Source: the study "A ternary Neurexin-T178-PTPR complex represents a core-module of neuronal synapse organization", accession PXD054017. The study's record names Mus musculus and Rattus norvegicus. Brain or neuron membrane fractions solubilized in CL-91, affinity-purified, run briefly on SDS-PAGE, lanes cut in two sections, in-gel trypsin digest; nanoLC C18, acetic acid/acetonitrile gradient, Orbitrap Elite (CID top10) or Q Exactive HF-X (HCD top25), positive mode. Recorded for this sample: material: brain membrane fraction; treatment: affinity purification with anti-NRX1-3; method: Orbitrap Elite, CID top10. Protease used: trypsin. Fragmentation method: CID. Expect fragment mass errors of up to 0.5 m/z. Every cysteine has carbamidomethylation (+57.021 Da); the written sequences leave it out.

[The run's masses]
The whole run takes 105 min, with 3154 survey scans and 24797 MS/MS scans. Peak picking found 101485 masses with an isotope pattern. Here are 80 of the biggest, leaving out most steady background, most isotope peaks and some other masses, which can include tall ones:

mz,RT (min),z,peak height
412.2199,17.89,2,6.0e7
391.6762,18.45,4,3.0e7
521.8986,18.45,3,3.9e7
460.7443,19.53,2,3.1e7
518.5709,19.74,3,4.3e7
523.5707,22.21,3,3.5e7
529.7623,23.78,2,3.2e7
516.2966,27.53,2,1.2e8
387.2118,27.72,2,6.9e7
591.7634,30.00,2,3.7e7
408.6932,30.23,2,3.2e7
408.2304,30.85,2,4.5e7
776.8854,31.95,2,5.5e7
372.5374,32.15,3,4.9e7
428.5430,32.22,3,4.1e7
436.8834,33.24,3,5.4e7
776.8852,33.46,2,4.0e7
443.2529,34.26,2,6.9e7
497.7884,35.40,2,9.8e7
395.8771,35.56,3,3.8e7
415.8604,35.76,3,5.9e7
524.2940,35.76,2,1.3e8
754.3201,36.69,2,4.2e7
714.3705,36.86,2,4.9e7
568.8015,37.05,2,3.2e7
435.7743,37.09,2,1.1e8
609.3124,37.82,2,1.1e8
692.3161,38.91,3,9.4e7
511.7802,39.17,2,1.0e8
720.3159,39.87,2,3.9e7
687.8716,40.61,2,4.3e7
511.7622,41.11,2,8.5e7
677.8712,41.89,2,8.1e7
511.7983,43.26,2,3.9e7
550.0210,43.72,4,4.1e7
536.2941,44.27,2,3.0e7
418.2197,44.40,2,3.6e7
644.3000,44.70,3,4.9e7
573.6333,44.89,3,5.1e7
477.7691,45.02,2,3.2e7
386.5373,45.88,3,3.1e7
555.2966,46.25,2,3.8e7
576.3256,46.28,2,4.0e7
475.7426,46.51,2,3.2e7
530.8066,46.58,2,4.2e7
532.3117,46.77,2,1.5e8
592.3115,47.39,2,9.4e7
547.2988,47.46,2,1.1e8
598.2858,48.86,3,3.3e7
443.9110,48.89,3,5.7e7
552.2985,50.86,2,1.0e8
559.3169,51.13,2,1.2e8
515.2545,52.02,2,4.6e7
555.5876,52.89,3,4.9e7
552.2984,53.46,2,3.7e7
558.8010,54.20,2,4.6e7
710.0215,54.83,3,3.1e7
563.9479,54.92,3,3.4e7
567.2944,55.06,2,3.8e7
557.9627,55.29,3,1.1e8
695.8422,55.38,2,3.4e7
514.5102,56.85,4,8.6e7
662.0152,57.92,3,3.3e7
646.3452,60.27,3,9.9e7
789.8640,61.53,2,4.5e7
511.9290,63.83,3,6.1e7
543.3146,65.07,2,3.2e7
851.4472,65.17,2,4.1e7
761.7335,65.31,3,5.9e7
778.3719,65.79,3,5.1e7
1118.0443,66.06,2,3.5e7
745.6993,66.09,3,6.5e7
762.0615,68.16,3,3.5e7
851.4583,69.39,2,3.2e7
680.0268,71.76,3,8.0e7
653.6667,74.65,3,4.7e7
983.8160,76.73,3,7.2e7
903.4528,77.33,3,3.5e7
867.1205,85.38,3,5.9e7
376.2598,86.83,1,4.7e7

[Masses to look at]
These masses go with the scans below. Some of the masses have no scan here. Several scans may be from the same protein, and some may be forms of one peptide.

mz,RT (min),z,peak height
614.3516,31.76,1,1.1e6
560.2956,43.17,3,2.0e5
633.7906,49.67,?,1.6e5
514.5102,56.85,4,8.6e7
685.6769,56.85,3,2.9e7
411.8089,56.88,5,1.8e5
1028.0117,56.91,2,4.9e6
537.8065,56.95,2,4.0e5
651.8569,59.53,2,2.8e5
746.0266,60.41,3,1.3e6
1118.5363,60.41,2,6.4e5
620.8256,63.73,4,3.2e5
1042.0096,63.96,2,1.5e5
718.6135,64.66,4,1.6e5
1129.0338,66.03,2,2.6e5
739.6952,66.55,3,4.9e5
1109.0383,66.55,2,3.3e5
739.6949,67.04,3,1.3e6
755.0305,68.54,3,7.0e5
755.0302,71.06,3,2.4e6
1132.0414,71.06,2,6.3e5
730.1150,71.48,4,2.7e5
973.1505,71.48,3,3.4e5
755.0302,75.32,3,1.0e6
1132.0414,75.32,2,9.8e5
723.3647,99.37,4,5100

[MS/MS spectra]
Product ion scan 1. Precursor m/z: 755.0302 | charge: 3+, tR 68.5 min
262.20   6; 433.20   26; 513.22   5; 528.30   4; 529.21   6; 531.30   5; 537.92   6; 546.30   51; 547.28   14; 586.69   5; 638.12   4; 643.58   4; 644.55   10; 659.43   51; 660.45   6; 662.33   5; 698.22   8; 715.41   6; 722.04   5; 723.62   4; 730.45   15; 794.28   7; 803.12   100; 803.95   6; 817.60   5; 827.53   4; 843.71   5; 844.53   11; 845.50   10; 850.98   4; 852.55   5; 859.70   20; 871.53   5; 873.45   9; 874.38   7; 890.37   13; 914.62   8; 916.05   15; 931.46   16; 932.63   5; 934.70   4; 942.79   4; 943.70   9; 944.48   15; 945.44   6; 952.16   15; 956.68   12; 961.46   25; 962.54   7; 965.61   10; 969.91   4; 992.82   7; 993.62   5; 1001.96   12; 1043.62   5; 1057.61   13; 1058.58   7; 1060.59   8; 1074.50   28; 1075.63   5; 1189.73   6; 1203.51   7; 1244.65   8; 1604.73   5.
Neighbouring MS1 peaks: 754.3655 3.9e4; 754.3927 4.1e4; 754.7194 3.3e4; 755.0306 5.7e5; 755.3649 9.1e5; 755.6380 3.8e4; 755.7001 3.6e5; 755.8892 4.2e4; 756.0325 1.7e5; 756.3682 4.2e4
Best match: FNVGT(+27.99)DDIAIEESNAIINDGK
Posterior probability: 0.70
Could also be: (+27.99)-FNVGTDDIAIEESNAIINDGK - 0.15
The peaks do not settle the modification site.
Fragment ions (first sequence): [(262.20, "b2"), (433.20, "y4"), (528.30, "y5-H2O"), (537.92, "b10 2+"), (546.30, "y5"), (659.43, "y6"), (660.45, "y6 isotope"), (662.33, "b6"), (730.45, "y7"), (803.12, "b15 2+"), (827.53, "y8-NH3"), (844.53, "y8"), (859.70, "b16 2+"), (873.45, "b8-NH3"), (890.37, "b8"), (916.05, "b17 2+"), (931.46, "y9"), (932.63, "y9 isotope"), (944.48, "b9-NH3"), (945.44, "b9-NH3 isotope"), (952.16, "y18 2+"), (961.46, "b9"), (962.54, "b9 isotope"), (1001.96, "y19 2+"), (1060.59, "y10"), (1074.50, "b10"), (1075.63, "b10 isotope"), (1189.73, "y11"), (1203.51, "b11"), (1604.73, "b15")]

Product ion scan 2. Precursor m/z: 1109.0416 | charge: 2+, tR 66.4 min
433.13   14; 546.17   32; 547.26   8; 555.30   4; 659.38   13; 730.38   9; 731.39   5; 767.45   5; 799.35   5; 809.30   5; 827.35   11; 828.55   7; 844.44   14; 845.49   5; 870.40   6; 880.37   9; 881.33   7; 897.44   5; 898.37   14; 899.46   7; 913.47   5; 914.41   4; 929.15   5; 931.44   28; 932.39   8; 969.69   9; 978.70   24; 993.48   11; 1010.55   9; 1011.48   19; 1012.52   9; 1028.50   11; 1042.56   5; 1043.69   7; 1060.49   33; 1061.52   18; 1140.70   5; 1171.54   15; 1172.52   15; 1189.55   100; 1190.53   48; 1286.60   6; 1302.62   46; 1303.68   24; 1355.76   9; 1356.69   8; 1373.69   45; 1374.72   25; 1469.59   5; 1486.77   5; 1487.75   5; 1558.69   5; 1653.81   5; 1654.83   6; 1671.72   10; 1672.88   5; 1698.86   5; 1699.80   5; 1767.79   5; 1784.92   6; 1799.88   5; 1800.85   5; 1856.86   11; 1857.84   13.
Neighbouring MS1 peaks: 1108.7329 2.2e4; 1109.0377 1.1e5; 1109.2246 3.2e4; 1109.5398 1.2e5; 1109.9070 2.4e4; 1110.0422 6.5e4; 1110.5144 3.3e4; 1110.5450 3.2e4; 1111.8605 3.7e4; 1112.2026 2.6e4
Best match: FNVGTDD(-18.01)IAIEESNAIINDGK
Posterior probability: 0.35
Could also be: FNVGTD(-18.01)DIAIEESNAIINDGK - 0.35; FNVGT(-18.01)DDIAIEESNAIINDGK - 0.15
The peaks do not settle the modification site.
Fragment ions (first sequence): [(433.13, "y4"), (546.17, "y5"), (547.26, "y5 isotope"), (659.38, "y6"), (730.38, "y7"), (827.35, "b8-NH3"), (828.55, "b8-NH3 isotope"), (844.44, "y8 or b8"), (897.44, "b9-H2O"), (898.37, "b9-NH3"), (899.46, "b9-NH3 isotope"), (913.47, "y9-H2O"), (929.15, "y18 2+"), (931.44, "y9"), (932.39, "y9 isotope"), (969.69, "y19-H2O 2+"), (978.70, "y19 2+"), (1010.55, "b10-H2O"), (1011.48, "b10-NH3"), (1012.52, "b10-NH3 isotope"), (1028.50, "b10"), (1042.56, "y10-H2O"), (1060.49, "y10"), (1061.52, "y10 isotope"), (1171.54, "y11-H2O"), (1172.52, "y11-NH3"), (1189.55, "y11"), (1190.53, "y11 isotope"), (1286.60, "b12"), (1302.62, "y12"), (1303.68, "y12 isotope"), (1373.69, "y13"), (1374.72, "y13 isotope"), (1469.59, "b14-H2O"), (1486.77, "y14"), (1487.75, "b14"), (1558.69, "b15"), (1653.81, "b16-H2O"), (1654.83, "b16-NH3"), (1671.72, "b16"), (1672.88, "b16 isotope"), (1698.86, "y16"), (1699.80, "y16 isotope"), (1767.79, "b17-NH3"), (1784.92, "b17"), (1799.88, "y17"), (1800.85, "y17 isotope"), (1856.86, "y18"), (1857.84, "y18 isotope")]

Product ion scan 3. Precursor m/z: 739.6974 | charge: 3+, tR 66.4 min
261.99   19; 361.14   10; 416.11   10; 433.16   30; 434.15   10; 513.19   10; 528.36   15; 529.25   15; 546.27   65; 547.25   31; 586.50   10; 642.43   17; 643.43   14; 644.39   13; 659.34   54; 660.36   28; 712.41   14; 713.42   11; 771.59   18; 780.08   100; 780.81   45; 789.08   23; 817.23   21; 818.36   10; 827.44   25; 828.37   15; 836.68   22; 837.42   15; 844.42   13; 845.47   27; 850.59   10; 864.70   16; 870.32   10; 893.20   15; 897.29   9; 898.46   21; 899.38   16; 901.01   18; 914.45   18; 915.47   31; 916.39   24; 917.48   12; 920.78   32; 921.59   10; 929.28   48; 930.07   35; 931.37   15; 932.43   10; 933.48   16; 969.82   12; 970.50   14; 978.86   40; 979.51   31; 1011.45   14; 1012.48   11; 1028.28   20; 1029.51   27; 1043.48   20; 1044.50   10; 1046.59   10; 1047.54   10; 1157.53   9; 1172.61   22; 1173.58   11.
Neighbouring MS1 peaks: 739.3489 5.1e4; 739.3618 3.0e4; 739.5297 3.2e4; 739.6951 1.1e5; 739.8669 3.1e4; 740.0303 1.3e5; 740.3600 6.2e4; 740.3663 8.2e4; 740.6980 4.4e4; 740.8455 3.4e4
Best match: none found

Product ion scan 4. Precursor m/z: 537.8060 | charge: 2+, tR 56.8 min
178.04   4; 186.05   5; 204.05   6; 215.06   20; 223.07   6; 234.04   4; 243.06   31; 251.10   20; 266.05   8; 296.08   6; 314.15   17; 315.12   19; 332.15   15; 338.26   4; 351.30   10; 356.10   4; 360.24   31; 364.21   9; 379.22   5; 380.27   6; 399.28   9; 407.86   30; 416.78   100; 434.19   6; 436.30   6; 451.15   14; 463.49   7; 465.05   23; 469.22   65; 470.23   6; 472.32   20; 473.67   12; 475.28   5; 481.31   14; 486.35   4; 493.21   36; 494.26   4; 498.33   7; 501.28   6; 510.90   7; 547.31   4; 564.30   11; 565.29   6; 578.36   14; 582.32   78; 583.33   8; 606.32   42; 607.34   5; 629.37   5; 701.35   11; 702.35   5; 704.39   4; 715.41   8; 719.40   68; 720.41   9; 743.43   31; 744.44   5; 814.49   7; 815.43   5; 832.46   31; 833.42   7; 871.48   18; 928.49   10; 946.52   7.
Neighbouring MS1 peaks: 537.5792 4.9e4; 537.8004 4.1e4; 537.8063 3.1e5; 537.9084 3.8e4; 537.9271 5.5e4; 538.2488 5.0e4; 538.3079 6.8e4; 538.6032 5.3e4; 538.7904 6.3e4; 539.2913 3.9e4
Best match: LELHIHQGK
Posterior probability: 0.99
Fragment ions: [(186.05, "y2-H2O"), (204.05, "y2"), (215.06, "a2"), (243.06, "b2"), (314.15, "y3-H2O"), (315.12, "y3-NH3"), (332.15, "y3"), (338.26, "b3-H2O"), (356.10, "b3"), (360.24, "y6 2+"), (416.78, "y7 2+"), (469.22, "y4"), (470.23, "y4 isotope"), (472.32, "y8-H2O 2+"), (475.28, "b4-H2O"), (481.31, "y8 2+"), (493.21, "b4"), (494.26, "b4 isotope"), (564.30, "y5-H2O"), (578.36, "a5"), (582.32, "y5"), (583.33, "y5 isotope"), (606.32, "b5"), (607.34, "b5 isotope"), (701.35, "y6-H2O"), (715.41, "a6"), (719.40, "y6"), (720.41, "y6 isotope"), (743.43, "b6"), (744.44, "b6 isotope"), (814.49, "y7-H2O"), (832.46, "y7"), (833.42, "y7 isotope"), (871.48, "b7"), (928.49, "b8")]

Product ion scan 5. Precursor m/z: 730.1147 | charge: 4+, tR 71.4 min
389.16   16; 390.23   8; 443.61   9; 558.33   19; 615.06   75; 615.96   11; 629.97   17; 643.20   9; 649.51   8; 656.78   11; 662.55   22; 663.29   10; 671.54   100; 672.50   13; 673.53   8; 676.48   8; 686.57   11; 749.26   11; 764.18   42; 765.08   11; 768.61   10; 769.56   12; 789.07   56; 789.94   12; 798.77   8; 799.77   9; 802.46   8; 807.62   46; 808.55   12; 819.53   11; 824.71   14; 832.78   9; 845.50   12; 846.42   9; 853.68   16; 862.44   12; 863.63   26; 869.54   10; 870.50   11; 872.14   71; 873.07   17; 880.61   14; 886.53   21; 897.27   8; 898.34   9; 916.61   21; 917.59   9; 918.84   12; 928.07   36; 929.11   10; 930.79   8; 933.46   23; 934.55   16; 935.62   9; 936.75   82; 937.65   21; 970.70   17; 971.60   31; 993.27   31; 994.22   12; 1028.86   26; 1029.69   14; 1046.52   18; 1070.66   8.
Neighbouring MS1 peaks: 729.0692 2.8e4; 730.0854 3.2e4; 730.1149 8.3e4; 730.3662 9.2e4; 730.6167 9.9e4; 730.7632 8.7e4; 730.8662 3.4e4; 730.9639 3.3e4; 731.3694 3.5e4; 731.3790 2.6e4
Best match: FNVGTDDIAIEESNAIINDGK(+27.99)YHVVR
Posterior probability: 0.35
Fragment ions: [(615.06, "y10 2+"), (671.54, "y11 2+"), (749.26, "b7"), (764.18, "y13 2+"), (789.07, "b15 2+"), (807.62, "y14 2+"), (845.50, "b16 2+ or b8-NH3"), (862.44, "b8"), (872.14, "y15 2+"), (886.53, "y7"), (933.46, "b9"), (934.55, "b9 isotope"), (936.75, "y16 2+"), (993.27, "y17 2+"), (1028.86, "y18 2+"), (1046.52, "b10")]

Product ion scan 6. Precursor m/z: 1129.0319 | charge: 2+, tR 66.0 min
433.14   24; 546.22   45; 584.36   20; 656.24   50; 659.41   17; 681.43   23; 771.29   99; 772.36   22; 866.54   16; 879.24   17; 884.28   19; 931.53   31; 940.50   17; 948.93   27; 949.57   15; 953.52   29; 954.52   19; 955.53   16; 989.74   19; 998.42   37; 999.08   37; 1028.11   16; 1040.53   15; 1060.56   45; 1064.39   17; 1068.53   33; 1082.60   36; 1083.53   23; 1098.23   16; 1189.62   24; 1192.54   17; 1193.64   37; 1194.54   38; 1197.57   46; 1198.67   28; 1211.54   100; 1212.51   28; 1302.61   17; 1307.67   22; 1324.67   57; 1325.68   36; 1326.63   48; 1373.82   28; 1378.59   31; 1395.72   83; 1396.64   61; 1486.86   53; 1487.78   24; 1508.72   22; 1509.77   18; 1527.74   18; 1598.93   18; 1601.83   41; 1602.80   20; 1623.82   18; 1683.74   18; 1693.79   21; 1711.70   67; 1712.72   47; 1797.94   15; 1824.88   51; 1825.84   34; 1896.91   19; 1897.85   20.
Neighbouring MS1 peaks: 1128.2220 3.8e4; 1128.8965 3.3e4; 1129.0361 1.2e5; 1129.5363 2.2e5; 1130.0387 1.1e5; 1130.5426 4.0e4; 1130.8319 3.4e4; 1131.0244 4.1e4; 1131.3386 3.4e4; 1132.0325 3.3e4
Best match: FNVGTDDIAIEESNAIINDGK and a sodium ion in place of a proton (+21.982 Da), position not fixed by the fragments
Posterior probability: 0.90
Fragment ions: [(433.14, "y4"), (546.22, "y5"), (656.24, "b6"), (659.41, "y6"), (771.29, "b7"), (772.36, "b7 isotope"), (866.54, "b8-H2O"), (884.28, "b8"), (931.53, "y9"), (948.93, "y18 2+"), (989.74, "y19-H2O 2+"), (998.42, "y19 2+"), (1040.53, "a10"), (1060.56, "y10"), (1068.53, "b10"), (1189.62, "y11"), (1197.57, "b11"), (1198.67, "b11 isotope"), (1302.61, "y12"), (1326.63, "b12"), (1373.82, "y13"), (1486.86, "y14"), (1487.78, "y14 isotope"), (1527.74, "b14"), (1601.83, "y15"), (1602.80, "y15 isotope"), (1693.79, "b16-H2O"), (1711.70, "b16"), (1712.72, "b16 isotope"), (1824.88, "b17"), (1825.84, "b17 isotope"), (1896.91, "y18"), (1897.85, "y18 isotope")]

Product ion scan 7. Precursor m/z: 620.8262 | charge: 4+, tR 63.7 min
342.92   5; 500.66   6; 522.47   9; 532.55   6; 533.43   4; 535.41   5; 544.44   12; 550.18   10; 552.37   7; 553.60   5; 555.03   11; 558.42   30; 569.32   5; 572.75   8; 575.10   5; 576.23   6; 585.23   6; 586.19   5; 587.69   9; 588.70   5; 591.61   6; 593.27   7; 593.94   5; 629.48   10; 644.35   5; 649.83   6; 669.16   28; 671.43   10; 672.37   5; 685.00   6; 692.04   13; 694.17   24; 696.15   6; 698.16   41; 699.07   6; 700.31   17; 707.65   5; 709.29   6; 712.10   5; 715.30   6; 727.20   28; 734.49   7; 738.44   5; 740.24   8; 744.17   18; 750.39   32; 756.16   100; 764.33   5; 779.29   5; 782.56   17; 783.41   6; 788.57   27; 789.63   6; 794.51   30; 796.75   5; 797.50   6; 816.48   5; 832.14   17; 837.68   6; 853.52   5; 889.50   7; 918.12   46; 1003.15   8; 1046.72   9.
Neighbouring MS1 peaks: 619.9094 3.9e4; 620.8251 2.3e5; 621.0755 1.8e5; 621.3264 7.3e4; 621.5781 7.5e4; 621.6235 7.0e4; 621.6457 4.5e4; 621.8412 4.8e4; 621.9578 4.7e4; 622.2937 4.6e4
Best match: VDSSSGLGDYLELHIHQGK(+27.99)IGVK
Posterior probability: 0.25
Could also be: VDSSSGLGDYLELHIHQGKIGVK(+27.99) - 0.20
The peaks do not settle the modification site.
Fragment ions (first sequence): [(555.03, "y14 3+"), (629.48, "y6 or y11 2+"), (669.16, "b13 2+ or y18 3+"), (694.17, "y12 2+"), (698.16, "y19 3+"), (750.39, "y13 2+"), (756.16, "y21 3+"), (832.14, "y14 2+"), (889.50, "y15 2+"), (918.12, "y16 2+"), (1003.15, "y18 2+"), (1046.72, "y19 2+")]

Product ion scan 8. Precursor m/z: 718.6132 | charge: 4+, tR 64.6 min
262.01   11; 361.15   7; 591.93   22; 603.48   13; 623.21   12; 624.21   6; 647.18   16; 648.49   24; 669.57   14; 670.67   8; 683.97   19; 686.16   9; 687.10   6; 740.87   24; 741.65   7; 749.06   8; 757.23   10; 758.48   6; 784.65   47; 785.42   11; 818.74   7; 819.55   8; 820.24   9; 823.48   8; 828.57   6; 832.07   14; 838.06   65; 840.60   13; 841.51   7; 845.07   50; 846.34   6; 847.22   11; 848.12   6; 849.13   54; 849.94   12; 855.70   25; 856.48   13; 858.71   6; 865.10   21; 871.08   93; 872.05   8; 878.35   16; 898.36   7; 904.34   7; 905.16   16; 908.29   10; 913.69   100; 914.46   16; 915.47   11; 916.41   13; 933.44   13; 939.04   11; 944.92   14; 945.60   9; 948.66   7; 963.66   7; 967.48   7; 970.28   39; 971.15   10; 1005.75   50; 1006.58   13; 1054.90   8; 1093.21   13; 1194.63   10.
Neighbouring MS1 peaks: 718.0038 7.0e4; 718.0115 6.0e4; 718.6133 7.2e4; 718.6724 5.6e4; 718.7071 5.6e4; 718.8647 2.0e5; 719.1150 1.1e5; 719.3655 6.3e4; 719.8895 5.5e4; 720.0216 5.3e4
Best match: FNVGTDDIAIEESNAIIND(-18.01)GKYHVVR
Posterior probability: 0.75
Fragment ions: [(262.01, "b2"), (361.15, "b3"), (591.93, "y10 2+"), (647.18, "y17 3+"), (648.49, "y11 2+"), (683.97, "y12 2+"), (740.87, "y13 2+"), (784.65, "y14 2+"), (838.06, "y23 3+"), (845.07, "b16 2+"), (849.13, "y15 2+"), (858.71, "y7"), (871.08, "y24 3+"), (913.69, "y16 2+"), (916.41, "b9-NH3"), (933.44, "b9"), (970.28, "y17 2+"), (1005.75, "y18 2+")]

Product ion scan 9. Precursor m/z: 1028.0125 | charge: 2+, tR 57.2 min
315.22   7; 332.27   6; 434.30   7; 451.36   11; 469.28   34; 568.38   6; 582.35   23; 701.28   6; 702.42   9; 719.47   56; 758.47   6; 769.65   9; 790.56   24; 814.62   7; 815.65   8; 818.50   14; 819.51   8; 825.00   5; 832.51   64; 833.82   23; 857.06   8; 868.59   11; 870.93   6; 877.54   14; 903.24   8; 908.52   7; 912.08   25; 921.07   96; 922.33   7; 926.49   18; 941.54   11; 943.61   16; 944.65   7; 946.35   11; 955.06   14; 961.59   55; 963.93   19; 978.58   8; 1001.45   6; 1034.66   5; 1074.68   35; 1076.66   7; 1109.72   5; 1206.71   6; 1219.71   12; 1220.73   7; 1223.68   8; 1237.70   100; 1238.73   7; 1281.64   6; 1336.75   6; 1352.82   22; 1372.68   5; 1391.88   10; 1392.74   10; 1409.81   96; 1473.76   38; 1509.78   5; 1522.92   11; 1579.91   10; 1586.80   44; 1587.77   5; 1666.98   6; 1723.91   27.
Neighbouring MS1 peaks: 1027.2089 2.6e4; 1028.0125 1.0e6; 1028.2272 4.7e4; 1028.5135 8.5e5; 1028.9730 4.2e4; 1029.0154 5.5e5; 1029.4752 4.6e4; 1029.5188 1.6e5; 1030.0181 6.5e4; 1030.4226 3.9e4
Relative to scan 4, this peptide measures about 980.41 Da heavier. The two peak together, so the shorter may have broken off the longer in the ion source. Recurring here: that scan's y3, y4, y5, y6 and y7. Moved by the same mass: that scan's b2 to 1223.68 (b12 here), b3 to 1336.75 (b13 here), b4 to 1473.76 (b14 here), b5 to 1586.80 (b15 here), b6 to 1723.91 (b16 here).
Best match: VDSSSGLGDYLELHIHQGK
Posterior probability: 0.99
Fragment ions: [(315.22, "y3-NH3"), (332.27, "y3"), (451.36, "y4-H2O"), (469.28, "y4"), (582.35, "y5"), (702.42, "y6-NH3"), (719.47, "y6"), (790.56, "y14 2+"), (814.62, "y7-H2O"), (818.50, "b9"), (819.51, "b9 isotope"), (825.00, "y15-H2O 2+"), (832.51, "y7"), (868.59, "y16-H2O 2+"), (877.54, "y16 2+"), (912.08, "y17-H2O 2+"), (921.07, "y17 2+"), (926.49, "b17 2+"), (943.61, "y8-H2O"), (955.06, "b18 2+"), (961.59, "y8"), (978.58, "y18 2+"), (1074.68, "y9"), (1076.66, "b11-H2O"), (1219.71, "y10-H2O"), (1223.68, "b12"), (1237.70, "y10"), (1238.73, "y10 isotope"), (1336.75, "b13"), (1352.82, "y11"), (1392.74, "y12-NH3"), (1409.81, "y12"), (1473.76, "b14"), (1522.92, "y13"), (1579.91, "y14"), (1586.80, "b15"), (1587.77, "b15 isotope"), (1666.98, "y15"), (1723.91, "b16")]

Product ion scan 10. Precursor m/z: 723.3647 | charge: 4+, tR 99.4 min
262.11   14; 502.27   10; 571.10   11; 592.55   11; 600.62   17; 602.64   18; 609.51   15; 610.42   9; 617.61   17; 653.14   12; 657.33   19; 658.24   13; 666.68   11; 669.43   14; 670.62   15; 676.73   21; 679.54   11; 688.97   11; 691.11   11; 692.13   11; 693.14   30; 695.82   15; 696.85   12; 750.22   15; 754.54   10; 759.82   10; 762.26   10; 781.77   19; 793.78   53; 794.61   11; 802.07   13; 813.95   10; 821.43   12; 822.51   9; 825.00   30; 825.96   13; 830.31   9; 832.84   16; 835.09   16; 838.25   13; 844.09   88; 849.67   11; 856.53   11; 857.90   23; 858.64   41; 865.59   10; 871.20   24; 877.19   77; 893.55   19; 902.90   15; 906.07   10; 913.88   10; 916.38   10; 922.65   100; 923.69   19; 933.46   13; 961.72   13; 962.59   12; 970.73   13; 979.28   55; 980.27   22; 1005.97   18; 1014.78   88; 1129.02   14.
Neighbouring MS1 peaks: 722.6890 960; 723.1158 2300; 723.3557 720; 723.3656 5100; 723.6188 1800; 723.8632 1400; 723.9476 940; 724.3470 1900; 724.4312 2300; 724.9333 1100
Best match: FNVGTDDIAIEESNAIINDGKYHVVR as its M+1 isotope
Posterior probability: 0.35
Could also be: FNVGTDDIAIEESN(+0.98)AIINDGKYHVVR - 0.25; FN(+0.98)VGTDDIAIEESNAIINDGKYHVVR - 0.10
Fragment ions (first sequence): [(262.11, "b2"), (502.27, "b5-NH3"), (693.14, "y12 2+"), (750.22, "y13 2+"), (793.78, "y14 2+"), (825.00, "y22 3+"), (844.09, "y23 3+"), (857.90, "y15 2+"), (858.64, "y7"), (877.19, "y24 3+"), (916.38, "b9-NH3"), (922.65, "y16 2+"), (933.46, "b9"), (979.28, "y17 2+"), (1014.78, "y18 2+")]

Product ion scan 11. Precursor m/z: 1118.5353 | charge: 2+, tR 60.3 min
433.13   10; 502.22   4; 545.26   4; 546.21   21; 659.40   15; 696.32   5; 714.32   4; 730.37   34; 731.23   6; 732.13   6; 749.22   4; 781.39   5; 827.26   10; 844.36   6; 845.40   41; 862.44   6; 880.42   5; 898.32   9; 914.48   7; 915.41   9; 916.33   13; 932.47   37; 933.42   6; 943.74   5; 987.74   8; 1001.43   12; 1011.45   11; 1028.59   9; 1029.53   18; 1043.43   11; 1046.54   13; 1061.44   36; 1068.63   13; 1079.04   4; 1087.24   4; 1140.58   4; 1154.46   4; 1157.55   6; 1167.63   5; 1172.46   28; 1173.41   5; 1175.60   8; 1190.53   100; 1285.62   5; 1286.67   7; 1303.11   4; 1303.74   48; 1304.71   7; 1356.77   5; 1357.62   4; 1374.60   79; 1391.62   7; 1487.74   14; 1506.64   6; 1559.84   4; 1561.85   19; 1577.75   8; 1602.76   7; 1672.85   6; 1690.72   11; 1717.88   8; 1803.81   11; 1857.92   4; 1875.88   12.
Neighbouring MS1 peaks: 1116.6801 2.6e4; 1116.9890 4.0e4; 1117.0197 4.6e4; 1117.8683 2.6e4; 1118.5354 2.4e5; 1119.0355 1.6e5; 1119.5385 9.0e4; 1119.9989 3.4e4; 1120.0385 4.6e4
Relative to scan 6, this peptide measures about 20.99 Da lighter. Recurring here: that scan's y4, y5 and y6. Moved by the same mass: that scan's b14 to 1506.64, b16 to 1690.72, b17 to 1803.81, y18 to 1875.88.
Best match: FNVGTDDIAIEESN(+0.98)AIINDGK
Posterior probability: 0.99
Fragment ions: [(433.13, "y4"), (502.22, "b5-NH3"), (546.21, "y5"), (659.40, "y6"), (730.37, "y7"), (732.13, "b7-NH3"), (749.22, "b7"), (844.36, "b8-H2O"), (845.40, "y8"), (862.44, "b8"), (914.48, "y9-H2O"), (915.41, "b9-H2O or y9-NH3"), (916.33, "b9-NH3"), (932.47, "y9"), (933.42, "b9"), (1028.59, "b10-H2O"), (1029.53, "b10-NH3"), (1043.43, "y10-H2O"), (1046.54, "b10"), (1061.44, "y10"), (1157.55, "b11-H2O"), (1172.46, "y11-H2O"), (1175.60, "b11"), (1190.53, "y11"), (1285.62, "y12-H2O"), (1303.74, "y12"), (1356.77, "y13-H2O"), (1374.60, "y13"), (1391.62, "b13"), (1487.74, "y14"), (1506.64, "b14"), (1577.75, "b15"), (1602.76, "y15"), (1672.85, "b16-H2O"), (1690.72, "b16"), (1717.88, "y16"), (1803.81, "b17"), (1857.92, "y18-H2O"), (1875.88, "y18")]

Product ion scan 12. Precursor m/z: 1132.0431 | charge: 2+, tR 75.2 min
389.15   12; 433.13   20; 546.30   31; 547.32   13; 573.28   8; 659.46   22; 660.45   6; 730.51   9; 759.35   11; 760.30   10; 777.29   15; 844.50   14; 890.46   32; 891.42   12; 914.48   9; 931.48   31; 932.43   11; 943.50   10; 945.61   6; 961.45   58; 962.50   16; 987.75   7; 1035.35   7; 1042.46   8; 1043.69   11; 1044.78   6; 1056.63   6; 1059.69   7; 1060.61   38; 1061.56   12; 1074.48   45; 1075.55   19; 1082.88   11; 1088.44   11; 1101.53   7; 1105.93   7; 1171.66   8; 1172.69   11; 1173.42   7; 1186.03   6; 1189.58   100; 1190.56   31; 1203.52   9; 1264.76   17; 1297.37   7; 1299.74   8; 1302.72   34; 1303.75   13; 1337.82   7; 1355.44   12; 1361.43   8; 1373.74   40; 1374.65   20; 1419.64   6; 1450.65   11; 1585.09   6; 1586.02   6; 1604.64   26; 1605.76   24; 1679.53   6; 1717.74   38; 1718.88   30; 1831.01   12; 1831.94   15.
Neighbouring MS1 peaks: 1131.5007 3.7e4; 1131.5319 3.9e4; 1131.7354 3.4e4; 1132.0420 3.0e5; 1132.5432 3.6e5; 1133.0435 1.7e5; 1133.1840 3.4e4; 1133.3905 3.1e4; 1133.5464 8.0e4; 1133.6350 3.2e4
Relative to scan 6, this peptide measures about 6.02 Da heavier. The peaks in common include that scan's y4, y5, y6, y9, y10, y11, y12 and y13. Moved by the same mass: scan 6's b7 to 777.29, b8 to 890.46, b10 to 1074.48, b11 to 1203.52, b16 to 1717.74.
Best match: (+27.99)-FNVGTDDIAIEESNAIINDGK
Posterior probability: 0.90
Fragment ions: [(389.15, "b3"), (433.13, "y4"), (546.30, "y5"), (659.46, "y6"), (660.45, "y6 isotope"), (730.51, "y7"), (759.35, "b7-H2O"), (777.29, "b7"), (844.50, "y8"), (890.46, "b8"), (891.42, "b8 isotope"), (914.48, "y9-NH3"), (931.48, "y9"), (932.43, "y9 isotope"), (943.50, "b9-H2O"), (961.45, "b9"), (962.50, "b9 isotope"), (987.75, "y19 2+"), (1042.46, "y10-H2O"), (1056.63, "b10-H2O"), (1060.61, "y10"), (1061.56, "y10 isotope"), (1074.48, "b10"), (1075.55, "b10 isotope"), (1171.66, "y11-H2O"), (1189.58, "y11"), (1190.56, "y11 isotope"), (1203.52, "b11"), (1302.72, "y12"), (1303.75, "y12 isotope"), (1373.74, "y13"), (1374.65, "y13 isotope"), (1419.64, "b13"), (1604.64, "b15"), (1605.76, "b15 isotope"), (1717.74, "b16"), (1718.88, "b16 isotope"), (1831.01, "b17"), (1831.94, "b17 isotope")]

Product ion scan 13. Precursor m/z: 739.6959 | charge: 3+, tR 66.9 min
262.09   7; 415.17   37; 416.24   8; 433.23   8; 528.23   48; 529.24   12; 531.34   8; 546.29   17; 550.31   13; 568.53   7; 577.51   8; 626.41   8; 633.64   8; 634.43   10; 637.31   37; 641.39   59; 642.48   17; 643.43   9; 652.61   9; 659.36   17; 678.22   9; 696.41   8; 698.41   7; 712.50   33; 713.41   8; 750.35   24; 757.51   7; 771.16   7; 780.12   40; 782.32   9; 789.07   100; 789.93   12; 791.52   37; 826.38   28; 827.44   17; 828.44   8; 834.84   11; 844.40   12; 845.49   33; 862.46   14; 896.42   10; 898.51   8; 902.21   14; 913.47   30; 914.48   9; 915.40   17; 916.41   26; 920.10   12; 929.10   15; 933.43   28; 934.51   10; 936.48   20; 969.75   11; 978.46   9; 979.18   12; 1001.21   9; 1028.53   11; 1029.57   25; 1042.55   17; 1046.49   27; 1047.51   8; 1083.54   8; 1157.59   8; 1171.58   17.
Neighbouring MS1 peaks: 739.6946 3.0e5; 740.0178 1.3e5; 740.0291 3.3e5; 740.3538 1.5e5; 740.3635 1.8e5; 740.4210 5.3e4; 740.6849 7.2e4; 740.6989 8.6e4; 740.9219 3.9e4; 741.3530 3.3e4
Best match: unidentified

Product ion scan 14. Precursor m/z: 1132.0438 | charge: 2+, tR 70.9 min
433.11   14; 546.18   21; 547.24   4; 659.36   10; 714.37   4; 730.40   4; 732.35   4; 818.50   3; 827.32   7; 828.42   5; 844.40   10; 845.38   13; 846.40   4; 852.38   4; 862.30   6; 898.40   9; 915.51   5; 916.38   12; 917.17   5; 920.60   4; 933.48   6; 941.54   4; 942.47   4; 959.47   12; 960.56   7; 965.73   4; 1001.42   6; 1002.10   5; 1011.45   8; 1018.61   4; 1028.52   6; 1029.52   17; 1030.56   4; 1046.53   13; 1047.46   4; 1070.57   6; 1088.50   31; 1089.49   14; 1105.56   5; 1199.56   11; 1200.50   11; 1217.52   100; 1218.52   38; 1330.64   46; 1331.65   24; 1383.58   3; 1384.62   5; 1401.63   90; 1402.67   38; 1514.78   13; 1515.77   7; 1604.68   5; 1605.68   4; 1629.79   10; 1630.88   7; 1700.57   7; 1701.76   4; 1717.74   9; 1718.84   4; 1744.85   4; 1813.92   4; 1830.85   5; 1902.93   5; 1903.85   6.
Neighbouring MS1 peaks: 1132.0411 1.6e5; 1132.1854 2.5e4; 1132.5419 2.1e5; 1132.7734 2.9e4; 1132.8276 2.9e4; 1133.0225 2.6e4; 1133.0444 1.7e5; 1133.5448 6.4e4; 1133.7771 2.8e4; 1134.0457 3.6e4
The same precursor as scan 12, but 4 min earlier. A modification may sit on another residue here, which would move the fragments between the two sites. The peaks in common include that scan's b15, b16, b17, y4, y5, y6 and y7.
Best match: FNVGTDDIAIEES(+27.99)NAIINDGK
Posterior probability: 0.90
Fragment ions: [(433.11, "y4"), (546.18, "y5"), (547.24, "y5 isotope"), (659.36, "y6"), (730.40, "y7"), (732.35, "b7-NH3"), (827.32, "y8-NH3"), (828.42, "y8-NH3 isotope"), (844.40, "y8 or b8-H2O"), (845.38, "b8-NH3"), (846.40, "b8-NH3 isotope"), (862.30, "b8"), (915.51, "b9-H2O"), (916.38, "b9-NH3"), (933.48, "b9"), (941.54, "y9-H2O"), (959.47, "y9"), (960.56, "y9 isotope"), (1001.42, "y19 2+"), (1028.52, "b10-H2O"), (1029.52, "b10-NH3"), (1030.56, "b10-NH3 isotope"), (1046.53, "b10"), (1047.46, "b10 isotope"), (1070.57, "y10-H2O"), (1088.50, "y10"), (1089.49, "y10 isotope"), (1199.56, "y11-H2O"), (1217.52, "y11"), (1218.52, "y11 isotope"), (1330.64, "y12"), (1331.65, "y12 isotope"), (1383.58, "y13-H2O"), (1384.62, "y13-NH3"), (1401.63, "y13"), (1402.67, "y13 isotope"), (1514.78, "y14"), (1604.68, "b15"), (1605.68, "b15 isotope"), (1629.79, "y15"), (1630.88, "y15 isotope"), (1717.74, "b16"), (1718.84, "b16 isotope"), (1744.85, "y16"), (1813.92, "b17-NH3"), (1830.85, "b17"), (1902.93, "y18"), (1903.85, "y18 isotope")]

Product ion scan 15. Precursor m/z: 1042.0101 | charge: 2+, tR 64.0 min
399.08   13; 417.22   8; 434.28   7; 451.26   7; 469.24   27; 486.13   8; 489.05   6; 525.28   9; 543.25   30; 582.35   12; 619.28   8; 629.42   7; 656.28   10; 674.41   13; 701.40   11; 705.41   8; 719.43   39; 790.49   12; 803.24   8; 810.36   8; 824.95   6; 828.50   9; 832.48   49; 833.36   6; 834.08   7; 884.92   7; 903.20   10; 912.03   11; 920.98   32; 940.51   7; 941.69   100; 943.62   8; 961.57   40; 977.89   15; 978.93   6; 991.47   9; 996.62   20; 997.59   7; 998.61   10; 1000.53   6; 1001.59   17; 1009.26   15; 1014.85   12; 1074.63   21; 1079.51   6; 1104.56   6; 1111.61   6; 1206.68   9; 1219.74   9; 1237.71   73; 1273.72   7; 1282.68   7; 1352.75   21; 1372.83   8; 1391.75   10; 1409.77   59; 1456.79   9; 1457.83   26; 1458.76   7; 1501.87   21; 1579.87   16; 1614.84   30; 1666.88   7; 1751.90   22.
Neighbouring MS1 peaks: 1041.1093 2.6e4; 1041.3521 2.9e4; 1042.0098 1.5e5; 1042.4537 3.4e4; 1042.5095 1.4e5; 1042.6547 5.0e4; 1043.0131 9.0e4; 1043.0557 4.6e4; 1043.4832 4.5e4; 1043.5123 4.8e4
Against scan 9, the neutral mass is about 28.00 Da heavier. Shared peaks include that scan's y9, y10, y11, y12, y14, y14 2+, y15 and y17 2+. Moved by the same mass, divided by the ion's charge: that scan's b14 to 1501.87, b15 to 1614.84, b16 to 1751.90, b17 2+ to 940.51.
Best match: (+27.99)-VDSSSGLGDYLELHIHQGK
Posterior probability: 0.80
Fragment ions: [(399.08, "b4-H2O"), (417.22, "b4"), (451.26, "y4-H2O"), (469.24, "y4"), (486.13, "b5-H2O"), (543.25, "b6-H2O"), (582.35, "y5"), (619.28, "y10 2+"), (656.28, "b7-H2O"), (674.41, "b7"), (701.40, "y6-H2O"), (705.41, "y12 2+"), (719.43, "y6"), (790.49, "y14 2+"), (824.95, "y15-H2O 2+"), (832.48, "y7"), (833.36, "y7 isotope"), (834.08, "y15 2+"), (912.03, "y17-H2O 2+"), (920.98, "y17 2+"), (940.51, "b17 2+"), (943.62, "y8-H2O"), (961.57, "y8"), (991.47, "b10-H2O"), (1074.63, "y9"), (1104.56, "b11-H2O"), (1219.74, "y10-H2O"), (1237.71, "y10"), (1352.75, "y11"), (1391.75, "y12-H2O"), (1409.77, "y12"), (1501.87, "b14"), (1579.87, "y14"), (1614.84, "b15"), (1666.88, "y15"), (1751.90, "b16")]

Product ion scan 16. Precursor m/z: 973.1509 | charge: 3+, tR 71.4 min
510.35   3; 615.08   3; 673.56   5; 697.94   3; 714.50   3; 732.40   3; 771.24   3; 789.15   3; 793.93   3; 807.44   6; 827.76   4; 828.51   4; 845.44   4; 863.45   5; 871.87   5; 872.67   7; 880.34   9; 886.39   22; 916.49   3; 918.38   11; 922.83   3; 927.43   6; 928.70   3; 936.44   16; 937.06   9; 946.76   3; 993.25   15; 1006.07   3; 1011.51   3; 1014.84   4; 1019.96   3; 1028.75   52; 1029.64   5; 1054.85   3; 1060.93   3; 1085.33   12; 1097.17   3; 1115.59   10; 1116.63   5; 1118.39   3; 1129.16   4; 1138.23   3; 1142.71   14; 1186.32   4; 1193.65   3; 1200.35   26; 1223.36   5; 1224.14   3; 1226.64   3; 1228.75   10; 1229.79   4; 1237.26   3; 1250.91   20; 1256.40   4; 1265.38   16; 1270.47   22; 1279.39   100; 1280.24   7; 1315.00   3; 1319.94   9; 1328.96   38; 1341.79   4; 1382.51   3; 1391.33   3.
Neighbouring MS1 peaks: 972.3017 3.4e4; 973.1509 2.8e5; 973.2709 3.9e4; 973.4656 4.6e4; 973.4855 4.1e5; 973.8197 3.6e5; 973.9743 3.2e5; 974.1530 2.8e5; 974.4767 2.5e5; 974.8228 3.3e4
Best match: FNVGTDDIAIEESNAIINDGK(+27.99)YHVVR
Posterior probability: 0.80
Fragment ions: [(510.35, "y4"), (673.56, "y5"), (807.44, "y14 2+"), (880.34, "y24-H2O 3+"), (886.39, "y7 or y24 3+"), (916.49, "b9-NH3"), (918.38, "y25-H2O 3+"), (936.44, "y16 2+"), (993.25, "y17 2+"), (1028.75, "y18 2+"), (1085.33, "y19 2+"), (1115.59, "y9"), (1116.63, "y9 isotope"), (1142.71, "y20 2+"), (1200.35, "y21 2+"), (1228.75, "y10"), (1229.79, "y10 isotope"), (1250.91, "y22 2+"), (1270.47, "y23-H2O 2+"), (1279.39, "y23 2+"), (1319.94, "y24-H2O 2+"), (1328.96, "y24 2+"), (1341.79, "y11")]

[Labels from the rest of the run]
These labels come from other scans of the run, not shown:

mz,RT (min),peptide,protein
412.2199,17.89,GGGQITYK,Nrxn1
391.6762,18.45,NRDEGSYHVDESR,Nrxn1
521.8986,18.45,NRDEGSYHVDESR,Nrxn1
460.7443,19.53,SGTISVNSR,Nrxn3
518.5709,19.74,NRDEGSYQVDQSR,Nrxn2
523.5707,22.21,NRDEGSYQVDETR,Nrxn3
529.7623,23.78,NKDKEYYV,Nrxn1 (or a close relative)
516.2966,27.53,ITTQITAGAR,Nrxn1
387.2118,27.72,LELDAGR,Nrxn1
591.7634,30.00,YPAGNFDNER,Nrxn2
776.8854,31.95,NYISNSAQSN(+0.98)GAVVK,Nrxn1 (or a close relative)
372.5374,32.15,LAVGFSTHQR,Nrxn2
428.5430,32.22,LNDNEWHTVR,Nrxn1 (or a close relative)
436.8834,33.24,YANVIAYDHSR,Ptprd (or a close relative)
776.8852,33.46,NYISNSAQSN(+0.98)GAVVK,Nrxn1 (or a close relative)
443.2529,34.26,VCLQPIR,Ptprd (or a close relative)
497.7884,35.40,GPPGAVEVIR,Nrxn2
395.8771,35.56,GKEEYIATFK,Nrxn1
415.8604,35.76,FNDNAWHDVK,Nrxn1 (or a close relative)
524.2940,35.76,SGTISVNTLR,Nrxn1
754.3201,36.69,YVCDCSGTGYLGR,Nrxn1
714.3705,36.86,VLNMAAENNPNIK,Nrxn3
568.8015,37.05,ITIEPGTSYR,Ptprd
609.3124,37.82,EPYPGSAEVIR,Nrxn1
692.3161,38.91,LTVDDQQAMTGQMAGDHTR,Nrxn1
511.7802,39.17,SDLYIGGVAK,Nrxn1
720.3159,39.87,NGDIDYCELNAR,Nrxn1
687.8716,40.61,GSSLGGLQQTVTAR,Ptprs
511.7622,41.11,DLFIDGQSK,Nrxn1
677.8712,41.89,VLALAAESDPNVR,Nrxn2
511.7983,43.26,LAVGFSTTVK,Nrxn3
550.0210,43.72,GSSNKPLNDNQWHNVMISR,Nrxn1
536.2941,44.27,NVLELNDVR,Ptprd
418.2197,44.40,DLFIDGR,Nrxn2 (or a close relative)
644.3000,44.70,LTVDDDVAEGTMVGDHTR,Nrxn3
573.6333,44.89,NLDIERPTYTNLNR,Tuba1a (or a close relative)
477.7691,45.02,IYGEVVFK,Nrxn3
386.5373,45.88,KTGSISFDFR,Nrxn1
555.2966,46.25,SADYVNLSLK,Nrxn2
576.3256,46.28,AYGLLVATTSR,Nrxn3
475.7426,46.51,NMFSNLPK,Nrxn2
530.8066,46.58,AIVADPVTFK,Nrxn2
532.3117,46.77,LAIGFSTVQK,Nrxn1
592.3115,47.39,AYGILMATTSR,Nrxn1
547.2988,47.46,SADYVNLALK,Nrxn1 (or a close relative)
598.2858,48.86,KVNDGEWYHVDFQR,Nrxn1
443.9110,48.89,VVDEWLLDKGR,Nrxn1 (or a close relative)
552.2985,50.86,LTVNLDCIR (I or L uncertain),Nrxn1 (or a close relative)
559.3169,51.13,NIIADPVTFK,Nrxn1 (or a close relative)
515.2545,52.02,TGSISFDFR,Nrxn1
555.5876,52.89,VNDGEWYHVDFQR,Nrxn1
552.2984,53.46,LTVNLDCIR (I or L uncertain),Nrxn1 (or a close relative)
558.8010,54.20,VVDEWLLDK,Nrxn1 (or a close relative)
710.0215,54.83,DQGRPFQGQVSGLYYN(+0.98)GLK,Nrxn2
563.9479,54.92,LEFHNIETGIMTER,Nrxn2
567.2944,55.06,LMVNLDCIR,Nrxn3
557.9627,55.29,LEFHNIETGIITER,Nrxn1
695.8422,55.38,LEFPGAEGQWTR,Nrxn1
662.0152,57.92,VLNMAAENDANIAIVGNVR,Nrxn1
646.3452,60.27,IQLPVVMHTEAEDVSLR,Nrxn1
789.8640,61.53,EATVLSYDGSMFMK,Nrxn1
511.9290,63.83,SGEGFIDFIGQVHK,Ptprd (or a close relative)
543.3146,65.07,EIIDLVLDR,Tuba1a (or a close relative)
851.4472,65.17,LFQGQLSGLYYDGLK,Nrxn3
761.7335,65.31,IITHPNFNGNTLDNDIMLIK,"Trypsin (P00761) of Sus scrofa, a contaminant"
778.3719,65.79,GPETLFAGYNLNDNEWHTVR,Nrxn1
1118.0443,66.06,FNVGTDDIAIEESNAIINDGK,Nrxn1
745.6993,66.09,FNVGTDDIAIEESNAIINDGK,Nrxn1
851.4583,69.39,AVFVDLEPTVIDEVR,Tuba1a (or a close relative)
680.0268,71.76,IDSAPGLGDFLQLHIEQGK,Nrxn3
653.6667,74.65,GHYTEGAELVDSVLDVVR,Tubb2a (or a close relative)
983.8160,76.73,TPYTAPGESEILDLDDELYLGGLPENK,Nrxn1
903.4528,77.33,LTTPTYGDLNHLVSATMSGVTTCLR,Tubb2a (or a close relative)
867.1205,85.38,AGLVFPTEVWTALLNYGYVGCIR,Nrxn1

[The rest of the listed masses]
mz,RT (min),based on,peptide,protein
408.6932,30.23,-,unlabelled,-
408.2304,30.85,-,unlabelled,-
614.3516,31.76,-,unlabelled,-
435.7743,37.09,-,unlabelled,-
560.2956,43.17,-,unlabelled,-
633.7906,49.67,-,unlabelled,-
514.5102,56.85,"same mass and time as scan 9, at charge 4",VDSSSGLGDYLELHIHQGK,Nrxn1
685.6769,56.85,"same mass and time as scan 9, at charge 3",VDSSSGLGDYLELHIHQGK,Nrxn1
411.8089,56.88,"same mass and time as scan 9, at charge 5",VDSSSGLGDYLELHIHQGK,Nrxn1
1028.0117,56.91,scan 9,VDSSSGLGDYLELHIHQGK,Nrxn1
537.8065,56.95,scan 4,LELHIHQGK,Nrxn1
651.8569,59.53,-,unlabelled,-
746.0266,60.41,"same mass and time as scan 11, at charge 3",FNVGTDDIAIEESN(+0.98)AIINDGK,Nrxn1
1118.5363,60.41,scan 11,FNVGTDDIAIEESN(+0.98)AIINDGK,Nrxn1
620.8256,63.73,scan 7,VDSSSGLGDYLELHIHQGK(+27.99)IGVK (only a guess),"Nrxn1, if the peptide is right"
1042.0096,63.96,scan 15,(+27.99)-VDSSSGLGDYLELHIHQGK (uncertain),"Nrxn1, if the peptide is right"
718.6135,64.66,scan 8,FNVGTDDIAIEESNAIIND(-18.01)GKYHVVR (uncertain),"Nrxn1, if the peptide is right"
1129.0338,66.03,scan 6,FNVGTDDIAIEESNAIINDGK with a sodium ion in place of a proton (+21.982 Da); the site is not settled,Nrxn1
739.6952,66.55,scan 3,unlabelled,-
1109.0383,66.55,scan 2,FNVGTDD(-18.01)IAIEESNAIINDGK (site uncertain),Nrxn1
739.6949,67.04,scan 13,unlabelled,-
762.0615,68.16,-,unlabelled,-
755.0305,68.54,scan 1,FNVGT(+27.99)DDIAIEESNAIINDGK (site uncertain),Nrxn1
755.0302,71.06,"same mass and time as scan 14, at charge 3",FNVGTDDIAIEES(+27.99)NAIINDGK,Nrxn1
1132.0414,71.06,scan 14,FNVGTDDIAIEES(+27.99)NAIINDGK,Nrxn1
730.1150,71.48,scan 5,FNVGTDDIAIEESNAIINDGK(+27.99)YHVVR (only a guess),"Nrxn1, if the peptide is right"
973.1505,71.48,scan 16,FNVGTDDIAIEESNAIINDGK(+27.99)YHVVR (uncertain),"Nrxn1, if the peptide is right"
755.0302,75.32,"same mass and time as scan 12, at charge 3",(+27.99)-FNVGTDDIAIEESNAIINDGK,Nrxn1
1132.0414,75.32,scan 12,(+27.99)-FNVGTDDIAIEESNAIINDGK,Nrxn1
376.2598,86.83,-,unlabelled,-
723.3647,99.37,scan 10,FNVGTDDIAIEESNAIINDGKYHVVR as its M+1 isotope (only a guess),"Nrxn1, if the peptide is right"

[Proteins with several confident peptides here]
- Scans 1, 2, 4, 6, 9, 11, 12 and 14: 3 peptides of Neurexin-1 (Nrxn1, Q9CS84). These scans cover residues 1175-1193 and 1198-1218 of its 1514 residues. Scans 5, 7, 8, 10, 15 and 16 may belong here too.